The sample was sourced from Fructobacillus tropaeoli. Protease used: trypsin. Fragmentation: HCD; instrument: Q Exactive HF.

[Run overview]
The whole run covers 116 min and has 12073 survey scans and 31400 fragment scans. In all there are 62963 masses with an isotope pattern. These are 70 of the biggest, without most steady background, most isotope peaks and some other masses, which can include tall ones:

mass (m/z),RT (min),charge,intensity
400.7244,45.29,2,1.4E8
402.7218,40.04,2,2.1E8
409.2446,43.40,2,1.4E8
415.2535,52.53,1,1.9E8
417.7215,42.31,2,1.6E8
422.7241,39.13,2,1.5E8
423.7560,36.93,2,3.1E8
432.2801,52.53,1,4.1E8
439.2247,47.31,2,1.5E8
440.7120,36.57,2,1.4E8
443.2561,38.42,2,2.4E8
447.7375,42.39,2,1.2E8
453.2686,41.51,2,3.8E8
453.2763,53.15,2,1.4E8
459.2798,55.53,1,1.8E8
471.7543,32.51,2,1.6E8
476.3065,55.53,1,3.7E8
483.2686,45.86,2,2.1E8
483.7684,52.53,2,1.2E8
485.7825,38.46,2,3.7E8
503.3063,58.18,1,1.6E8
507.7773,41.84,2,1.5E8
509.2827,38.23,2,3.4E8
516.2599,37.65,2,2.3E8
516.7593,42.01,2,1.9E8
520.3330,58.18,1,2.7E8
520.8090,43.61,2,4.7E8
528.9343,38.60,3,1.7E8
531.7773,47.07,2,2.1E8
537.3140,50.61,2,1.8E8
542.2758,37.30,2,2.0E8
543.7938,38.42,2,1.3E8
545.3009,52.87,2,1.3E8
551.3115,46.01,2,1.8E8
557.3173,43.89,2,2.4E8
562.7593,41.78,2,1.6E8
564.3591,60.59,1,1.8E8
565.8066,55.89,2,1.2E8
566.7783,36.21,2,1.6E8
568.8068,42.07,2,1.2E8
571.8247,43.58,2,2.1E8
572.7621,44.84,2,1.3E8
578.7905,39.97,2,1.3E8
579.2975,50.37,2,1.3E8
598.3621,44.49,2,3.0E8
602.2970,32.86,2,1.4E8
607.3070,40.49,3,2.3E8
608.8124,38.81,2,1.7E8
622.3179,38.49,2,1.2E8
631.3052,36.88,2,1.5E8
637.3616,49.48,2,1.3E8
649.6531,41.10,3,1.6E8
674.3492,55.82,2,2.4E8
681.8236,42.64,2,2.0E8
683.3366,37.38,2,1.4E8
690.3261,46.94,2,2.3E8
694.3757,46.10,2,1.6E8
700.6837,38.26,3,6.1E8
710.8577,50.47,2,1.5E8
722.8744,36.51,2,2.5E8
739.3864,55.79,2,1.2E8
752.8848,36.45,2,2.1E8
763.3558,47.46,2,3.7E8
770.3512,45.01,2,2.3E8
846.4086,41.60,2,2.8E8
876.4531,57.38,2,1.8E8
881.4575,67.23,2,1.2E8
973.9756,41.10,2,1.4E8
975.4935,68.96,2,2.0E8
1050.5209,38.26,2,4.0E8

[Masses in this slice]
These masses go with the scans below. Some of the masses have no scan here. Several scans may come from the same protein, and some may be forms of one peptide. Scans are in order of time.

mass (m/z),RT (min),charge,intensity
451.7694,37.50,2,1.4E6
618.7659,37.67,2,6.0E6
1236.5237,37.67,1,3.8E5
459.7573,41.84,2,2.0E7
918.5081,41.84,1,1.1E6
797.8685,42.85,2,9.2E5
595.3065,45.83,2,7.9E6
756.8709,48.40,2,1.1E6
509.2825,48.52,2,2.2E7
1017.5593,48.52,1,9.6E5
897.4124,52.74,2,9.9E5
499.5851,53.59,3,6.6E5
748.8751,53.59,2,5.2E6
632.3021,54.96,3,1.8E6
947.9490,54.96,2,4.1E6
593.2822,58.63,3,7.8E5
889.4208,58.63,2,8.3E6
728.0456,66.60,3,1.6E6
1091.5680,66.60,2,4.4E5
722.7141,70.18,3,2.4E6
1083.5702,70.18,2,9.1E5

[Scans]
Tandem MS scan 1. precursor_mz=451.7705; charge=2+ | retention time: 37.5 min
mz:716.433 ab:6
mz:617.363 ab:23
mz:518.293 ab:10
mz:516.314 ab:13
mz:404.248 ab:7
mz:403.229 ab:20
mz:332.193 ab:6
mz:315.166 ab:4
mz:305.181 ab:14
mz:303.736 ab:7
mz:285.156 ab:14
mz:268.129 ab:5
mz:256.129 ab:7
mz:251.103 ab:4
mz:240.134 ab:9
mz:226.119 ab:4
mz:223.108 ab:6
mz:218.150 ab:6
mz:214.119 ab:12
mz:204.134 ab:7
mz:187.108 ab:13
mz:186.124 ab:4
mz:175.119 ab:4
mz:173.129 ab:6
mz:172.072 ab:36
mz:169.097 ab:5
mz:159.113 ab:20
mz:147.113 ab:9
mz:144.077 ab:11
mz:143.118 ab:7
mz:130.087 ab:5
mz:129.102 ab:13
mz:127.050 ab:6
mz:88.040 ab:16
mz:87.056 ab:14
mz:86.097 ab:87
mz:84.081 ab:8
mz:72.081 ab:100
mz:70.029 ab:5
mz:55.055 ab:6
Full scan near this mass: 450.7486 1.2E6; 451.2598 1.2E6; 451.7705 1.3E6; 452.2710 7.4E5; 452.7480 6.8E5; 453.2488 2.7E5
Peak identities: [(72.081, "imm(V)"), (84.081, "imm(K-NH3)"), (86.097, "imm(L/I)"), (129.102, "y1-H2O"), (130.087, "y1-NH3"), (147.113, "y1"), (159.113, "a2"), (169.097, "b2-H2O"), (186.124, "y2-H2O"), (187.108, "b2"), (204.134, "y2"), (256.129, "b3-H2O"), (315.166, "y3-NH3"), (332.193, "y3"), (403.229, "y4"), (516.314, "y5"), (716.433, "y7")]
Sequences that fit:
1. VSSLIAQGK (99%)

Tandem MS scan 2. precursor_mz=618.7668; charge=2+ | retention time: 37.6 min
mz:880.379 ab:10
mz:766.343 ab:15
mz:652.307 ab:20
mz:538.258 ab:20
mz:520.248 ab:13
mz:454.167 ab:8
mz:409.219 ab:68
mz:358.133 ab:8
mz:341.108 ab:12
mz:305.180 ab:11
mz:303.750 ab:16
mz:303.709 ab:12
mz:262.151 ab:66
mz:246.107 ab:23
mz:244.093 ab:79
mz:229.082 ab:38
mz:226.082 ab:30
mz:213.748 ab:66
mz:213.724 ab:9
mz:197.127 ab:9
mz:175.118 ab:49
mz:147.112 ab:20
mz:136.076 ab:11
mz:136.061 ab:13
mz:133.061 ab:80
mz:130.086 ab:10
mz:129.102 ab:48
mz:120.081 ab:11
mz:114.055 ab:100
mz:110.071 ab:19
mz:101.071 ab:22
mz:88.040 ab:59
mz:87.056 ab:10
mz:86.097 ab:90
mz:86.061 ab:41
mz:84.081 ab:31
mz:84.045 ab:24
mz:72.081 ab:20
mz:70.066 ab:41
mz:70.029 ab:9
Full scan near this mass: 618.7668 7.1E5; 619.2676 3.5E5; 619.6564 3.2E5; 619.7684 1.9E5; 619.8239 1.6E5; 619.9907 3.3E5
Peak identities: [(84.045, "imm(E-H2O)"), (86.061, "a1"), (87.056, "imm(N)"), (88.040, "imm(D)"), (101.071, "imm(Q)"), (114.055, "b1"), (120.081, "imm(F)"), (175.118, "y1"), (229.082, "b2"), (262.151, "y2"), (358.133, "internal-DQN"), (409.219, "y3"), (520.248, "y4-H2O"), (538.258, "y4"), (652.307, "y5"), (766.343, "y6"), (880.379, "y7")]
Sequences that fit:
1. [Acetyl]-ADQNNNEFSR (99%)

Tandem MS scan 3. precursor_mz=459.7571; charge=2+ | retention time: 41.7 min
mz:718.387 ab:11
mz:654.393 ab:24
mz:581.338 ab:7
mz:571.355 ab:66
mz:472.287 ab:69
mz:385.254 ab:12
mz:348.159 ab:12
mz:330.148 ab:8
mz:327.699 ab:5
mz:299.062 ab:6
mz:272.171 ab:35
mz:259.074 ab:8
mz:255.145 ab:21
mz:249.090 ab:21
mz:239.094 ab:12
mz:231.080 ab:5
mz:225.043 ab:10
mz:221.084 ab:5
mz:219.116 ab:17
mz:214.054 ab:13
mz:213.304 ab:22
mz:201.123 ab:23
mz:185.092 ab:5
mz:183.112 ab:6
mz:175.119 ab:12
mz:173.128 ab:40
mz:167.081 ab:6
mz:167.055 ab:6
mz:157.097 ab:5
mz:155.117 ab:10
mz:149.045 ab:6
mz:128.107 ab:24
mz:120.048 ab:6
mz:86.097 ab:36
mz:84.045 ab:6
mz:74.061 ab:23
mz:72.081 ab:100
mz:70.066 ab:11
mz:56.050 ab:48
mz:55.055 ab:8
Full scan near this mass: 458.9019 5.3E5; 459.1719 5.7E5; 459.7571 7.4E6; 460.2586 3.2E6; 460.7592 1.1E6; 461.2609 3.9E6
Peak identities: [(70.066, "imm(P)"), (72.081, "imm(V)"), (74.061, "imm(T)"), (86.097, "imm(L/I)"), (173.128, "a2"), (175.119, "y1"), (183.112, "b2-H2O"), (201.123, "b2"), (231.080, "internal-TM[Oxidation]-H2O"), (249.090, "internal-TM[Oxidation]"), (255.145, "y2-NH3"), (272.171, "y2"), (330.148, "b3-H2O"), (348.159, "b3"), (385.254, "y3"), (472.287, "y4"), (571.355, "y5"), (654.393, "y6-CH4SO"), (718.387, "y6")]
Sequences that fit:
1. VTM[Oxidation]VSIPR (99%)

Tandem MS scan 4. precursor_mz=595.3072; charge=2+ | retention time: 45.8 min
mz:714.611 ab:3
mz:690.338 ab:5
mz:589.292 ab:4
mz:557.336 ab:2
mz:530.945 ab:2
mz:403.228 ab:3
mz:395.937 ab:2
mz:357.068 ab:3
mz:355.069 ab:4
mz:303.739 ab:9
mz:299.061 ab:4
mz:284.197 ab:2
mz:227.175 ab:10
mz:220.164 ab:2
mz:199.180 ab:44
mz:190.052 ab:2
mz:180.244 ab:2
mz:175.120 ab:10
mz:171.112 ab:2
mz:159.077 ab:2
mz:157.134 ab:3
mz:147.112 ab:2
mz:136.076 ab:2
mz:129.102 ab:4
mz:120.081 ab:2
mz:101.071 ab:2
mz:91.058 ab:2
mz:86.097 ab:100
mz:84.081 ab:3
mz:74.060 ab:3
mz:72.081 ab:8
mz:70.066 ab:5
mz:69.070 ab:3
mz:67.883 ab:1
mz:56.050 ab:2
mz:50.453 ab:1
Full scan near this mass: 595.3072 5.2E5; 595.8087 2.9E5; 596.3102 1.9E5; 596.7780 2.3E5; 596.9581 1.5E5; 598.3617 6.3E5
Peak identities: [(74.060, "imm(T)"), (86.097, "imm(L/I)"), (159.077, "internal-GT"), (171.112, "internal-LG"), (175.120, "y1"), (199.180, "a2"), (227.175, "b2"), (284.197, "b3"), (403.228, "y3"), (589.292, "y5"), (690.338, "y6")]
Sequences that fit:
1. ILGTDTGELDR (99%)

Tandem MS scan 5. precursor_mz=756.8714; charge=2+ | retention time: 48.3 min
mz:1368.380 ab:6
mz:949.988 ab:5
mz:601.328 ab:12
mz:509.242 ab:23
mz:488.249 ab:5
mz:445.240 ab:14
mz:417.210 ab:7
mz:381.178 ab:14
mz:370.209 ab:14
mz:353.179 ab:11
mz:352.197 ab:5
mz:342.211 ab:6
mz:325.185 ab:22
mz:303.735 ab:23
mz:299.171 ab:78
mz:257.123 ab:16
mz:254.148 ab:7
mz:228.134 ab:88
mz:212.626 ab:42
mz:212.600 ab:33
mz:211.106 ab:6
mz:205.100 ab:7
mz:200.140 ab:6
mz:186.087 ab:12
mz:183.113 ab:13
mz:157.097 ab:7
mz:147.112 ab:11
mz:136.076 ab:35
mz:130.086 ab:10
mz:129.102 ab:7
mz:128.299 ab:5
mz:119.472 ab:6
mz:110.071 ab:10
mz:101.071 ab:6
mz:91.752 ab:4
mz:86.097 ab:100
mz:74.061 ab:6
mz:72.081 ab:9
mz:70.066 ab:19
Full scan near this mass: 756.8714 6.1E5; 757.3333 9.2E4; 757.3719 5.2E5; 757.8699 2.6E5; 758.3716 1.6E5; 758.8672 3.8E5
Peak identities: [(72.081, "imm(V)"), (86.097, "imm(L/I)"), (129.102, "y1-H2O"), (130.086, "y1-NH3"), (136.076, "imm(Y)"), (147.112, "y1"), (157.097, "internal-GV"), (186.087, "internal-NA"), (200.140, "a2"), (211.106, "b2-NH3"), (228.134, "b2"), (257.123, "internal-NAA"), (299.171, "b3"), (342.211, "a4"), (352.197, "b4-H2O"), (353.179, "b4-NH3"), (370.209, "b4"), (381.178, "y3"), (445.240, "y5-CH4SO"), (509.242, "y5"), (601.328, "y7-CH4SO")]
Sequences that fit:
1. LNAAYSLDGVGASM[Oxidation]K (90%)

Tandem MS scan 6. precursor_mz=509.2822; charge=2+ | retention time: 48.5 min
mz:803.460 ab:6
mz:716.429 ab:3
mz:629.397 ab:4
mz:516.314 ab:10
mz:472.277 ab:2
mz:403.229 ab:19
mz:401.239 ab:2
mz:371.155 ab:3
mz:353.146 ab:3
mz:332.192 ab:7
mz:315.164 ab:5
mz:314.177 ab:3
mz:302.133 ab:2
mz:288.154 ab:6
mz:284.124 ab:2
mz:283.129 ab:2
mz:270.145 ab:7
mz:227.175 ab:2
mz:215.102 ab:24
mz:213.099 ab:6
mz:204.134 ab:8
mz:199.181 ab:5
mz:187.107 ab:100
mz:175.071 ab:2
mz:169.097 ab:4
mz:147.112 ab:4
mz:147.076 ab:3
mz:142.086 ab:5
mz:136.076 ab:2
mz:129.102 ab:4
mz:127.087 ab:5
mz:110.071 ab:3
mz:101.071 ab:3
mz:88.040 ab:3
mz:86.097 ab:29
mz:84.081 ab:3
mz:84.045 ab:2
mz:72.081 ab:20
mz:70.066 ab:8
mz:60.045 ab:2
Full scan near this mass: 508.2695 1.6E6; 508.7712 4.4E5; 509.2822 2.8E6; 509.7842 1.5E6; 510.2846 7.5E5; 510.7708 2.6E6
Compared with scan 1, the neutral mass is about 115.02 Da heavier. Recurring here: scan 1's y1, y2, y3, y4, y5 and y7. Moved by the same mass: scan 1's b2 to 302.133 (b3 here).
Peak identities: [(60.045, "imm(S)"), (72.081, "imm(V)"), (84.045, "imm(Q-NH3)"), (84.081, "imm(K-NH3)"), (86.097, "imm(L/I)"), (88.040, "a1"), (101.071, "imm(Q)"), (129.102, "y1-H2O"), (147.076, "internal-SS-CO"), (147.112, "y1"), (175.071, "internal-SS"), (187.107, "a2"), (199.181, "internal-LI-CO"), (204.134, "y2"), (215.102, "b2"), (227.175, "internal-LI"), (270.145, "internal-SSL-H2O"), (284.124, "b3-H2O"), (288.154, "internal-SSL"), (302.133, "b3"), (315.164, "y3-NH3"), (332.192, "y3"), (371.155, "b4-H2O"), (401.239, "internal-SSLI"), (403.229, "y4"), (516.314, "y5"), (629.397, "y6"), (716.429, "y7"), (803.460, "y8")]
Sequences that fit:
1. DVSSLIAQGK (99%)

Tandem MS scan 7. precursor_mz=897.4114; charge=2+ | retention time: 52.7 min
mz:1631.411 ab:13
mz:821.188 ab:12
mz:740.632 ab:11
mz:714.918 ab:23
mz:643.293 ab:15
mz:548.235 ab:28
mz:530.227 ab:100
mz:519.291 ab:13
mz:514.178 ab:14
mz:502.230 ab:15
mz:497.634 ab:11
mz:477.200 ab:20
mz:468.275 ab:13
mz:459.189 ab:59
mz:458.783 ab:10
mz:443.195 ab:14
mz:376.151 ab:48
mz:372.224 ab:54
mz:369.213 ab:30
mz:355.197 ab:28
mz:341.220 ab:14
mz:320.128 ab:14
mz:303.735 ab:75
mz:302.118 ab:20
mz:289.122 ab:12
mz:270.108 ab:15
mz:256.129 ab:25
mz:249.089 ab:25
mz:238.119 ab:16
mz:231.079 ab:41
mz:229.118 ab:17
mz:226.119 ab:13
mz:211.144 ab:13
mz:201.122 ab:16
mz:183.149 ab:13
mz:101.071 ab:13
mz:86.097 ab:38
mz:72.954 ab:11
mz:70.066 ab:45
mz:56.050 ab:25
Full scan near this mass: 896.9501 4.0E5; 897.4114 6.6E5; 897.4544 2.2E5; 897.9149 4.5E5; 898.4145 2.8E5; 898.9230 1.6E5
Peak identities: [(70.066, "imm(P)"), (86.097, "imm(L/I)"), (101.071, "imm(Q)"), (183.149, "internal-IP-CO"), (201.122, "a2"), (211.144, "internal-IP"), (226.119, "internal-PQ"), (229.118, "b2"), (231.079, "internal-M[Oxidation]T-H2O"), (249.089, "internal-M[Oxidation]T"), (270.108, "internal-PGD"), (302.118, "internal-M[Oxidation]TA-H2O"), (320.128, "internal-M[Oxidation]TA"), (355.197, "y3-NH3"), (372.224, "y3"), (376.151, "b3"), (459.189, "b4-H2O"), (477.200, "b4"), (514.178, "internal-PGDED"), (519.291, "y4"), (530.227, "b5-H2O"), (548.235, "b5")]
Sequences that fit:
1. DIM[Oxidation]TAIPGDEDTFPQK (85%)

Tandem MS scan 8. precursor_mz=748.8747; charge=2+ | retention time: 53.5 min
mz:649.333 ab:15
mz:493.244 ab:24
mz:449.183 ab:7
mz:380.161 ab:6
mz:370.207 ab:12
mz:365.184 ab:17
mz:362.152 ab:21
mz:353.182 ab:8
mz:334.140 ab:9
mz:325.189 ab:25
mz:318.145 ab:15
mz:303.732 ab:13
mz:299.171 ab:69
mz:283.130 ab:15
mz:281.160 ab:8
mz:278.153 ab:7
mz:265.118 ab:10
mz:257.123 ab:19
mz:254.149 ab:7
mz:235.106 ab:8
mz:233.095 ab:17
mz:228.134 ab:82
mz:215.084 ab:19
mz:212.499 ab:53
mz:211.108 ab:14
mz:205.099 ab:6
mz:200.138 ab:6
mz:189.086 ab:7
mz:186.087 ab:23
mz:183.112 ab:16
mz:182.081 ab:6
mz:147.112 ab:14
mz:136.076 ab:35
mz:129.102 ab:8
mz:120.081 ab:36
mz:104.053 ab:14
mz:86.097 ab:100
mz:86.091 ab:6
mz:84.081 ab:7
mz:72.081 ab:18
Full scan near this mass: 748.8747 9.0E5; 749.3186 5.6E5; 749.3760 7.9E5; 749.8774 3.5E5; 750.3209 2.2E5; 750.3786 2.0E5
Compared with scan 5, this peptide measures about 15.99 Da lighter. The peaks in common include scan 5's b2, b3, b4 and y1. Shifted by that mass: that scan's y3 to 365.184, y5 to 493.244.
Peak identities: [(72.081, "imm(V)"), (84.081, "imm(K-NH3)"), (86.097, "imm(L/I)"), (104.053, "imm(M)"), (129.102, "y1-H2O"), (136.076, "imm(Y)"), (147.112, "y1"), (186.087, "internal-NA"), (200.138, "a2"), (211.108, "b2-NH3"), (228.134, "b2"), (235.106, "internal-AY"), (257.123, "internal-NAA"), (278.153, "y2"), (281.160, "b3-H2O"), (299.171, "b3"), (353.182, "b4-NH3"), (365.184, "y3"), (370.207, "b4"), (493.244, "y5"), (649.333, "y7")]
Sequences that fit:
1. LNAAYSLDGVGASMK (99%)

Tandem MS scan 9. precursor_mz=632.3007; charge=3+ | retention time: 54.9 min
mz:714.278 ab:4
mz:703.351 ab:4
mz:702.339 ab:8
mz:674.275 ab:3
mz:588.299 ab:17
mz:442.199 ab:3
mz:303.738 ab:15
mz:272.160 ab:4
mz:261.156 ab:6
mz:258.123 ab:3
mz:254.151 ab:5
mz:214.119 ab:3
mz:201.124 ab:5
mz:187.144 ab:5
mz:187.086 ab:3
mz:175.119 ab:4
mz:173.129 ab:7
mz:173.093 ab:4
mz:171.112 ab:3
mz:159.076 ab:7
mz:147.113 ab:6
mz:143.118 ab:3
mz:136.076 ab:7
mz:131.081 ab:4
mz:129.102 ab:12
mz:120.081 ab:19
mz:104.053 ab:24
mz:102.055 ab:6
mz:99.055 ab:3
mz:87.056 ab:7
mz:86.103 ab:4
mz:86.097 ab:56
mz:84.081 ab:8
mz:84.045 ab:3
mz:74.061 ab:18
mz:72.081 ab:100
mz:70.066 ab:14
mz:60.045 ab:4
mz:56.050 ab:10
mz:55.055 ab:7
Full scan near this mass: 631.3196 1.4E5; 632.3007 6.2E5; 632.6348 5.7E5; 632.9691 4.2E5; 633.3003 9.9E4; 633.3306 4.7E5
Peak identities: [(60.045, "imm(S)"), (70.066, "imm(P)"), (72.081, "imm(V)"), (74.061, "y1++"), (84.045, "imm(E-H2O)"), (84.081, "imm(K-NH3)"), (86.097, "imm(L/I)"), (87.056, "imm(N)"), (102.055, "imm(E)"), (104.053, "imm(M)"), (129.102, "y1-H2O"), (131.081, "y2++"), (143.118, "internal-GL-CO"), (147.113, "y1"), (159.076, "b2"), (171.112, "internal-GL"), (173.093, "internal-AT"), (173.129, "internal-LS-CO"), (201.124, "internal-LS"), (214.119, "internal-VN"), (254.151, "b3-H2O"), (261.156, "y2"), (272.160, "b3"), (588.299, "y5"), (674.275, "b7-H2O"), (702.339, "y6")]
Sequences that fit:
1. TGLSDSMMVATVNPTENK (90%)

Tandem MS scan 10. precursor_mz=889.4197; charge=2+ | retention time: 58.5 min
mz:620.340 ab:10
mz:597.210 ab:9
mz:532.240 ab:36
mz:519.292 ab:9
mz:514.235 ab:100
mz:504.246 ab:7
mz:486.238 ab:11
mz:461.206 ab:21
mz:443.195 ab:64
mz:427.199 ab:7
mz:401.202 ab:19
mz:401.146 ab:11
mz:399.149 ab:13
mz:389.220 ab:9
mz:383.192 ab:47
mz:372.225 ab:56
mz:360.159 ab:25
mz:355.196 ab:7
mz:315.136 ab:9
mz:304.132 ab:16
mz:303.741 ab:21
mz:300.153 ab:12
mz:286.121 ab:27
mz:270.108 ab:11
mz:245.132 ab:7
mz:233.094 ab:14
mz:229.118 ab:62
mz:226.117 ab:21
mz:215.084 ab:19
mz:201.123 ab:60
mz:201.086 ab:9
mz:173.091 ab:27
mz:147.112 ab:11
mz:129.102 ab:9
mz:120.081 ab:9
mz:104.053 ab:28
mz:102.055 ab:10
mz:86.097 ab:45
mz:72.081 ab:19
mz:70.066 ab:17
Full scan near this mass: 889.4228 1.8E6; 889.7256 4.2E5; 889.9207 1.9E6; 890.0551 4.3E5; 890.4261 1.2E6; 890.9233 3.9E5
Relative to scan 7, the neutral mass is about 15.98 Da lighter. The peaks in common include scan 7's b2, y3 and y4. Shifted by that mass: scan 7's b3 to 360.159, b4 to 461.206, b5 to 532.240.
Peak identities: [(70.066, "imm(P)"), (86.097, "imm(L/I)"), (102.055, "imm(E)"), (104.053, "imm(M)"), (120.081, "imm(F)"), (129.102, "y1-H2O"), (147.112, "y1"), (173.091, "internal-TA"), (201.123, "a2"), (215.084, "internal-MT-H2O"), (226.117, "internal-PQ"), (229.118, "b2"), (233.094, "internal-MT"), (245.132, "internal-IM"), (270.108, "internal-PGD"), (286.121, "internal-MTA-H2O"), (304.132, "internal-MTA"), (355.196, "y3-NH3"), (360.159, "b3"), (372.225, "y3"), (383.192, "internal-IPGD"), (399.149, "internal-PGDE"), (443.195, "b4-H2O"), (461.206, "b4"), (504.246, "a5"), (514.235, "b5-H2O"), (519.292, "y4"), (532.240, "b5"), (620.340, "y5")]
Sequences that fit:
1. DIMTAIPGDEDTFPQK (99%)

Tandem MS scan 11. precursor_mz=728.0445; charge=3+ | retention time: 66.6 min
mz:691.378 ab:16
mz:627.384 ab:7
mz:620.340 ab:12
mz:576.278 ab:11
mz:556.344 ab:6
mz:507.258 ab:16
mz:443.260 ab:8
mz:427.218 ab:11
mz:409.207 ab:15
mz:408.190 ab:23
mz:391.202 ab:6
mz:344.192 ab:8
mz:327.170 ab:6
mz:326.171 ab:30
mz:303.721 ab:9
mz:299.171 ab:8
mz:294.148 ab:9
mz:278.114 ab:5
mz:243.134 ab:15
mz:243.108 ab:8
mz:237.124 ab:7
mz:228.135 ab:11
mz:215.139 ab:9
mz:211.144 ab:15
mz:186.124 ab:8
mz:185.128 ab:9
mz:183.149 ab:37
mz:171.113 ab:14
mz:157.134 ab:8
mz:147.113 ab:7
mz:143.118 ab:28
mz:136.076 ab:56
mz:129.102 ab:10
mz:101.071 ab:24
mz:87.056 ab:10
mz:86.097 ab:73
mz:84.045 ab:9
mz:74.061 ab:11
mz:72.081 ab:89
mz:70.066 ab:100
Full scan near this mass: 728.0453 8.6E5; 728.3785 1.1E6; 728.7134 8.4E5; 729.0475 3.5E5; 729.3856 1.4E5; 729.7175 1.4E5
Peak identities: [(70.066, "imm(P)"), (72.081, "imm(V)"), (74.061, "y1++"), (84.045, "imm(Q-NH3)"), (86.097, "imm(L/I)"), (87.056, "imm(N)"), (101.071, "imm(Q)"), (129.102, "y1-H2O"), (136.076, "imm(Y)"), (143.118, "a2"), (147.113, "y1"), (157.134, "internal-AL-CO"), (171.113, "b2"), (183.149, "internal-PI-CO"), (185.128, "internal-AL"), (211.144, "internal-PI"), (228.135, "internal-VQ"), (243.108, "internal-QN"), (278.114, "internal-NY"), (294.148, "y2"), (299.171, "b3"), (326.171, "internal-PID"), (344.192, "y3-CH4SO"), (408.190, "y3"), (427.218, "internal-PIDT"), (443.260, "y4-CH4SO"), (507.258, "y4"), (556.344, "y5-CH4SO"), (576.278, "b5"), (620.340, "y5"), (627.384, "y6-CH4SO"), (691.378, "y6")]
Sequences that fit:
1. AVQNYLNVPIDTYALVNM[Oxidation]K (99%)

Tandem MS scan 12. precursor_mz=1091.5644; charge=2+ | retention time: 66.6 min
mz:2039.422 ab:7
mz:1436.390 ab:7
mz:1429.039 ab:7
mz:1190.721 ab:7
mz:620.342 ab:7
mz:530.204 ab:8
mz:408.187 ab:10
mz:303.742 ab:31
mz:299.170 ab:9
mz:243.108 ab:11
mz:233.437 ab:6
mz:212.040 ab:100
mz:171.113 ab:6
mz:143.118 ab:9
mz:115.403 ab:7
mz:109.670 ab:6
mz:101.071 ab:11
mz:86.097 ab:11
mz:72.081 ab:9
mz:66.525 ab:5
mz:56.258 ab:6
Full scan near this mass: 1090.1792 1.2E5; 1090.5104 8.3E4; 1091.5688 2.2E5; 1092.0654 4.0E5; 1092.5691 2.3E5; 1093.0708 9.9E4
The same neutral mass as scan 11, in a different charge state and at about the same time. The peaks in common include that scan's b2, b3, y3 and y5.
Peak identities: [(72.081, "imm(V)"), (86.097, "imm(L/I)"), (101.071, "imm(Q)"), (143.118, "a2"), (171.113, "b2"), (299.170, "b3"), (408.187, "y3"), (620.342, "y5")]
Sequences that fit:
1. AVQNYLNVPIDTYALVNM[Oxidation]K (60%)

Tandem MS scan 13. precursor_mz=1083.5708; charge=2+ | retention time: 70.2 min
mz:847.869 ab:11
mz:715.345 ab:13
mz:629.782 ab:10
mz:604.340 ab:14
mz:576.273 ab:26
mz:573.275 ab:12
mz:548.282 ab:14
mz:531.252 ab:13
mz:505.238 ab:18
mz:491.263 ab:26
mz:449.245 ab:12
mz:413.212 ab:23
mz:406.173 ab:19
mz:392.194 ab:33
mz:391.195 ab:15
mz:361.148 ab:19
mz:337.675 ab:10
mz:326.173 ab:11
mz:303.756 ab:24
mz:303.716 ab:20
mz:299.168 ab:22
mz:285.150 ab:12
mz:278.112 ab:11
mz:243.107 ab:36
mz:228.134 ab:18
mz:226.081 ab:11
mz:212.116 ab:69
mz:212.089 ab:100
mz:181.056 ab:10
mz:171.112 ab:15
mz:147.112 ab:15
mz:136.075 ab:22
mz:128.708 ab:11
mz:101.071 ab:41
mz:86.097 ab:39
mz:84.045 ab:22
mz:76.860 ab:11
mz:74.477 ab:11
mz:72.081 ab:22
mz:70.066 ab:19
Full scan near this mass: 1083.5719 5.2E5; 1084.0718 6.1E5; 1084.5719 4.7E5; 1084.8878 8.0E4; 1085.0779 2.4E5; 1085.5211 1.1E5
Compared with scan 11, this peptide measures about 15.98 Da lighter. Recurring here: scan 11's b2, b3, b5 and y1. Shifted by that mass: that scan's y4 to 491.263.
Peak identities: [(70.066, "imm(P)"), (72.081, "imm(V)"), (84.045, "imm(Q-NH3)"), (86.097, "imm(L/I)"), (101.071, "imm(Q)"), (136.075, "imm(Y)"), (147.112, "y1"), (171.112, "b2"), (299.168, "b3"), (391.195, "internal-NYL"), (392.194, "y3"), (406.173, "internal-QNY"), (413.212, "b4"), (491.263, "y4"), (505.238, "internal-VQNY"), (548.282, "a5"), (576.273, "b5"), (604.340, "y5")]
Sequences that fit:
1. AVQNYLNVPIDTYALVNMK (90%)

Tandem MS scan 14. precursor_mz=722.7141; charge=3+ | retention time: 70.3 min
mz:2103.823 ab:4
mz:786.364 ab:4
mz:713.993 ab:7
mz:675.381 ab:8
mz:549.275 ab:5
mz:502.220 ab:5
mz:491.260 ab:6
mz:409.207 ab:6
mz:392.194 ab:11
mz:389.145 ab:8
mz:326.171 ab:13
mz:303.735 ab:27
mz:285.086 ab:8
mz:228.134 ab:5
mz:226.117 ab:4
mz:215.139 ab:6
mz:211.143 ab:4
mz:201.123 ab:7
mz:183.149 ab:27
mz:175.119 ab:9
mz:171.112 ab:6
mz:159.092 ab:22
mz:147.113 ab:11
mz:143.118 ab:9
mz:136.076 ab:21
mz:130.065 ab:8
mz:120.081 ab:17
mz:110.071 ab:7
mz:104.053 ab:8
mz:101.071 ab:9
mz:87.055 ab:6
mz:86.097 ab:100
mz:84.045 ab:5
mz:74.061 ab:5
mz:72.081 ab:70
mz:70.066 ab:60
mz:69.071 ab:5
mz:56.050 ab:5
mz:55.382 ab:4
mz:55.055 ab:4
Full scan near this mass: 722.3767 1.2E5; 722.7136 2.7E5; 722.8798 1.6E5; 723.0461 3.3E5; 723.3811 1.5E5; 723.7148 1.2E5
Same neutral mass as scan 13, at another charge and at about the same time. The peaks in common include that scan's b2, y1, y3 and y4.
Peak identities: [(70.066, "imm(P)"), (72.081, "imm(V)"), (74.061, "y1++"), (84.045, "imm(Q-NH3)"), (86.097, "imm(L/I)"), (87.055, "imm(N)"), (101.071, "imm(Q)"), (104.053, "imm(M)"), (136.076, "imm(Y)"), (143.118, "a2"), (147.113, "y1"), (171.112, "b2"), (183.149, "internal-PI-CO"), (211.143, "internal-PI"), (228.134, "internal-VQ"), (326.171, "internal-PID"), (392.194, "y3"), (491.260, "y4"), (675.381, "y6"), (786.364, "b7-NH3")]
Sequences that fit:
1. AVQNYLNVPIDTYALVNMK (90%)

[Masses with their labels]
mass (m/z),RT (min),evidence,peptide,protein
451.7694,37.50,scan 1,VSSLIAQGK,LytR-Cps2A-Psr (LCP) family (Peptidoglyca n teichoic acid transferase) (Cps2a) (A0A3F3H9F5)
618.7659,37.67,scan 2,[Acetyl]-ADQNNNEFSR,LytR-Cps2A-Psr (LCP) family (Peptidoglyca n teichoic acid transferase) (Cps2a) (A0A3F3H9F5)
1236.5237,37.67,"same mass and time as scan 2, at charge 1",[Acetyl]-ADQNNNEFSR,LytR-Cps2A-Psr (LCP) family (Peptidoglyca n teichoic acid transferase) (Cps2a) (A0A3F3H9F5)
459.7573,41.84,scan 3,VTM[Oxidation]VSIPR,LytR-Cps2A-Psr (LCP) family (Peptidoglyca n teichoic acid transferase) (Cps2a) (A0A3F3H9F5)
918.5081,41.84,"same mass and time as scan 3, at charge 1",VTM[Oxidation]VSIPR,LytR-Cps2A-Psr (LCP) family (Peptidoglyca n teichoic acid transferase) (Cps2a) (A0A3F3H9F5)
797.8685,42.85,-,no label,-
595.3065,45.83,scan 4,ILGTDTGELDR,LytR-Cps2A-Psr (LCP) family (Peptidoglyca n teichoic acid transferase) (Cps2a) (A0A3F3H9F5)
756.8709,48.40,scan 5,LNAAYSLDGVGASM[Oxidation]K,LytR-Cps2A-Psr (LCP) family (Peptidoglyca n teichoic acid transferase) (Cps2a) (A0A3F3H9F5)
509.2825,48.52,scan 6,DVSSLIAQGK,LytR-Cps2A-Psr (LCP) family (Peptidoglyca n teichoic acid transferase) (Cps2a) (A0A3F3H9F5)
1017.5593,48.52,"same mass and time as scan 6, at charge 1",DVSSLIAQGK,LytR-Cps2A-Psr (LCP) family (Peptidoglyca n teichoic acid transferase) (Cps2a) (A0A3F3H9F5)
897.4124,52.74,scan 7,DIM[Oxidation]TAIPGDEDTFPQK,LytR-Cps2A-Psr (LCP) family (Peptidoglyca n teichoic acid transferase) (Cps2a) (A0A3F3H9F5)
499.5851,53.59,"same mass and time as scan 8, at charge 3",LNAAYSLDGVGASMK,LytR-Cps2A-Psr (LCP) family (Peptidoglyca n teichoic acid transferase) (Cps2a) (A0A3F3H9F5)
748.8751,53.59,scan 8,LNAAYSLDGVGASMK,LytR-Cps2A-Psr (LCP) family (Peptidoglyca n teichoic acid transferase) (Cps2a) (A0A3F3H9F5)
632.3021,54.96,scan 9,TGLSDSMMVATVNPTENK,LytR-Cps2A-Psr (LCP) family (Peptidoglyca n teichoic acid transferase) (Cps2a) (A0A3F3H9F5)
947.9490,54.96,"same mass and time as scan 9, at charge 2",TGLSDSMMVATVNPTENK,LytR-Cps2A-Psr (LCP) family (Peptidoglyca n teichoic acid transferase) (Cps2a) (A0A3F3H9F5)
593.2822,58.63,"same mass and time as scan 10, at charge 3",DIMTAIPGDEDTFPQK,LytR-Cps2A-Psr (LCP) family (Peptidoglyca n teichoic acid transferase) (Cps2a) (A0A3F3H9F5)
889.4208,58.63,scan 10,DIMTAIPGDEDTFPQK,LytR-Cps2A-Psr (LCP) family (Peptidoglyca n teichoic acid transferase) (Cps2a) (A0A3F3H9F5)
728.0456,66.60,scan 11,AVQNYLNVPIDTYALVNM[Oxidation]K,LytR-Cps2A-Psr (LCP) family (Peptidoglyca n teichoic acid transferase) (Cps2a) (A0A3F3H9F5)
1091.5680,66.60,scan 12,AVQNYLNVPIDTYALVNM[Oxidation]K (uncertain),"LytR-Cps2A-Psr (LCP) family (Peptidoglyca n teichoic acid transferase) (Cps2a) (A0A3F3H9F5), if the peptide is right"
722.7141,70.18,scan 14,AVQNYLNVPIDTYALVNMK,LytR-Cps2A-Psr (LCP) family (Peptidoglyca n teichoic acid transferase) (Cps2a) (A0A3F3H9F5)
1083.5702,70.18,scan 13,AVQNYLNVPIDTYALVNMK,LytR-Cps2A-Psr (LCP) family (Peptidoglyca n teichoic acid transferase) (Cps2a) (A0A3F3H9F5)

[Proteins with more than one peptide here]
- Scans 1, 2, 3, 4, 5, 6, 7, 8, 9, 10, 11, 13 and 14: 9 peptides of LytR-Cps2A-Psr (LCP) family (Peptidoglyca n teichoic acid transferase) (Cps2a) (FTRO_0041500, A0A3F3H9F5). These scans cover residues 2-11, 72-81, 87-97 and 100-175 of its 387 residues. Scan 12 may belong here too.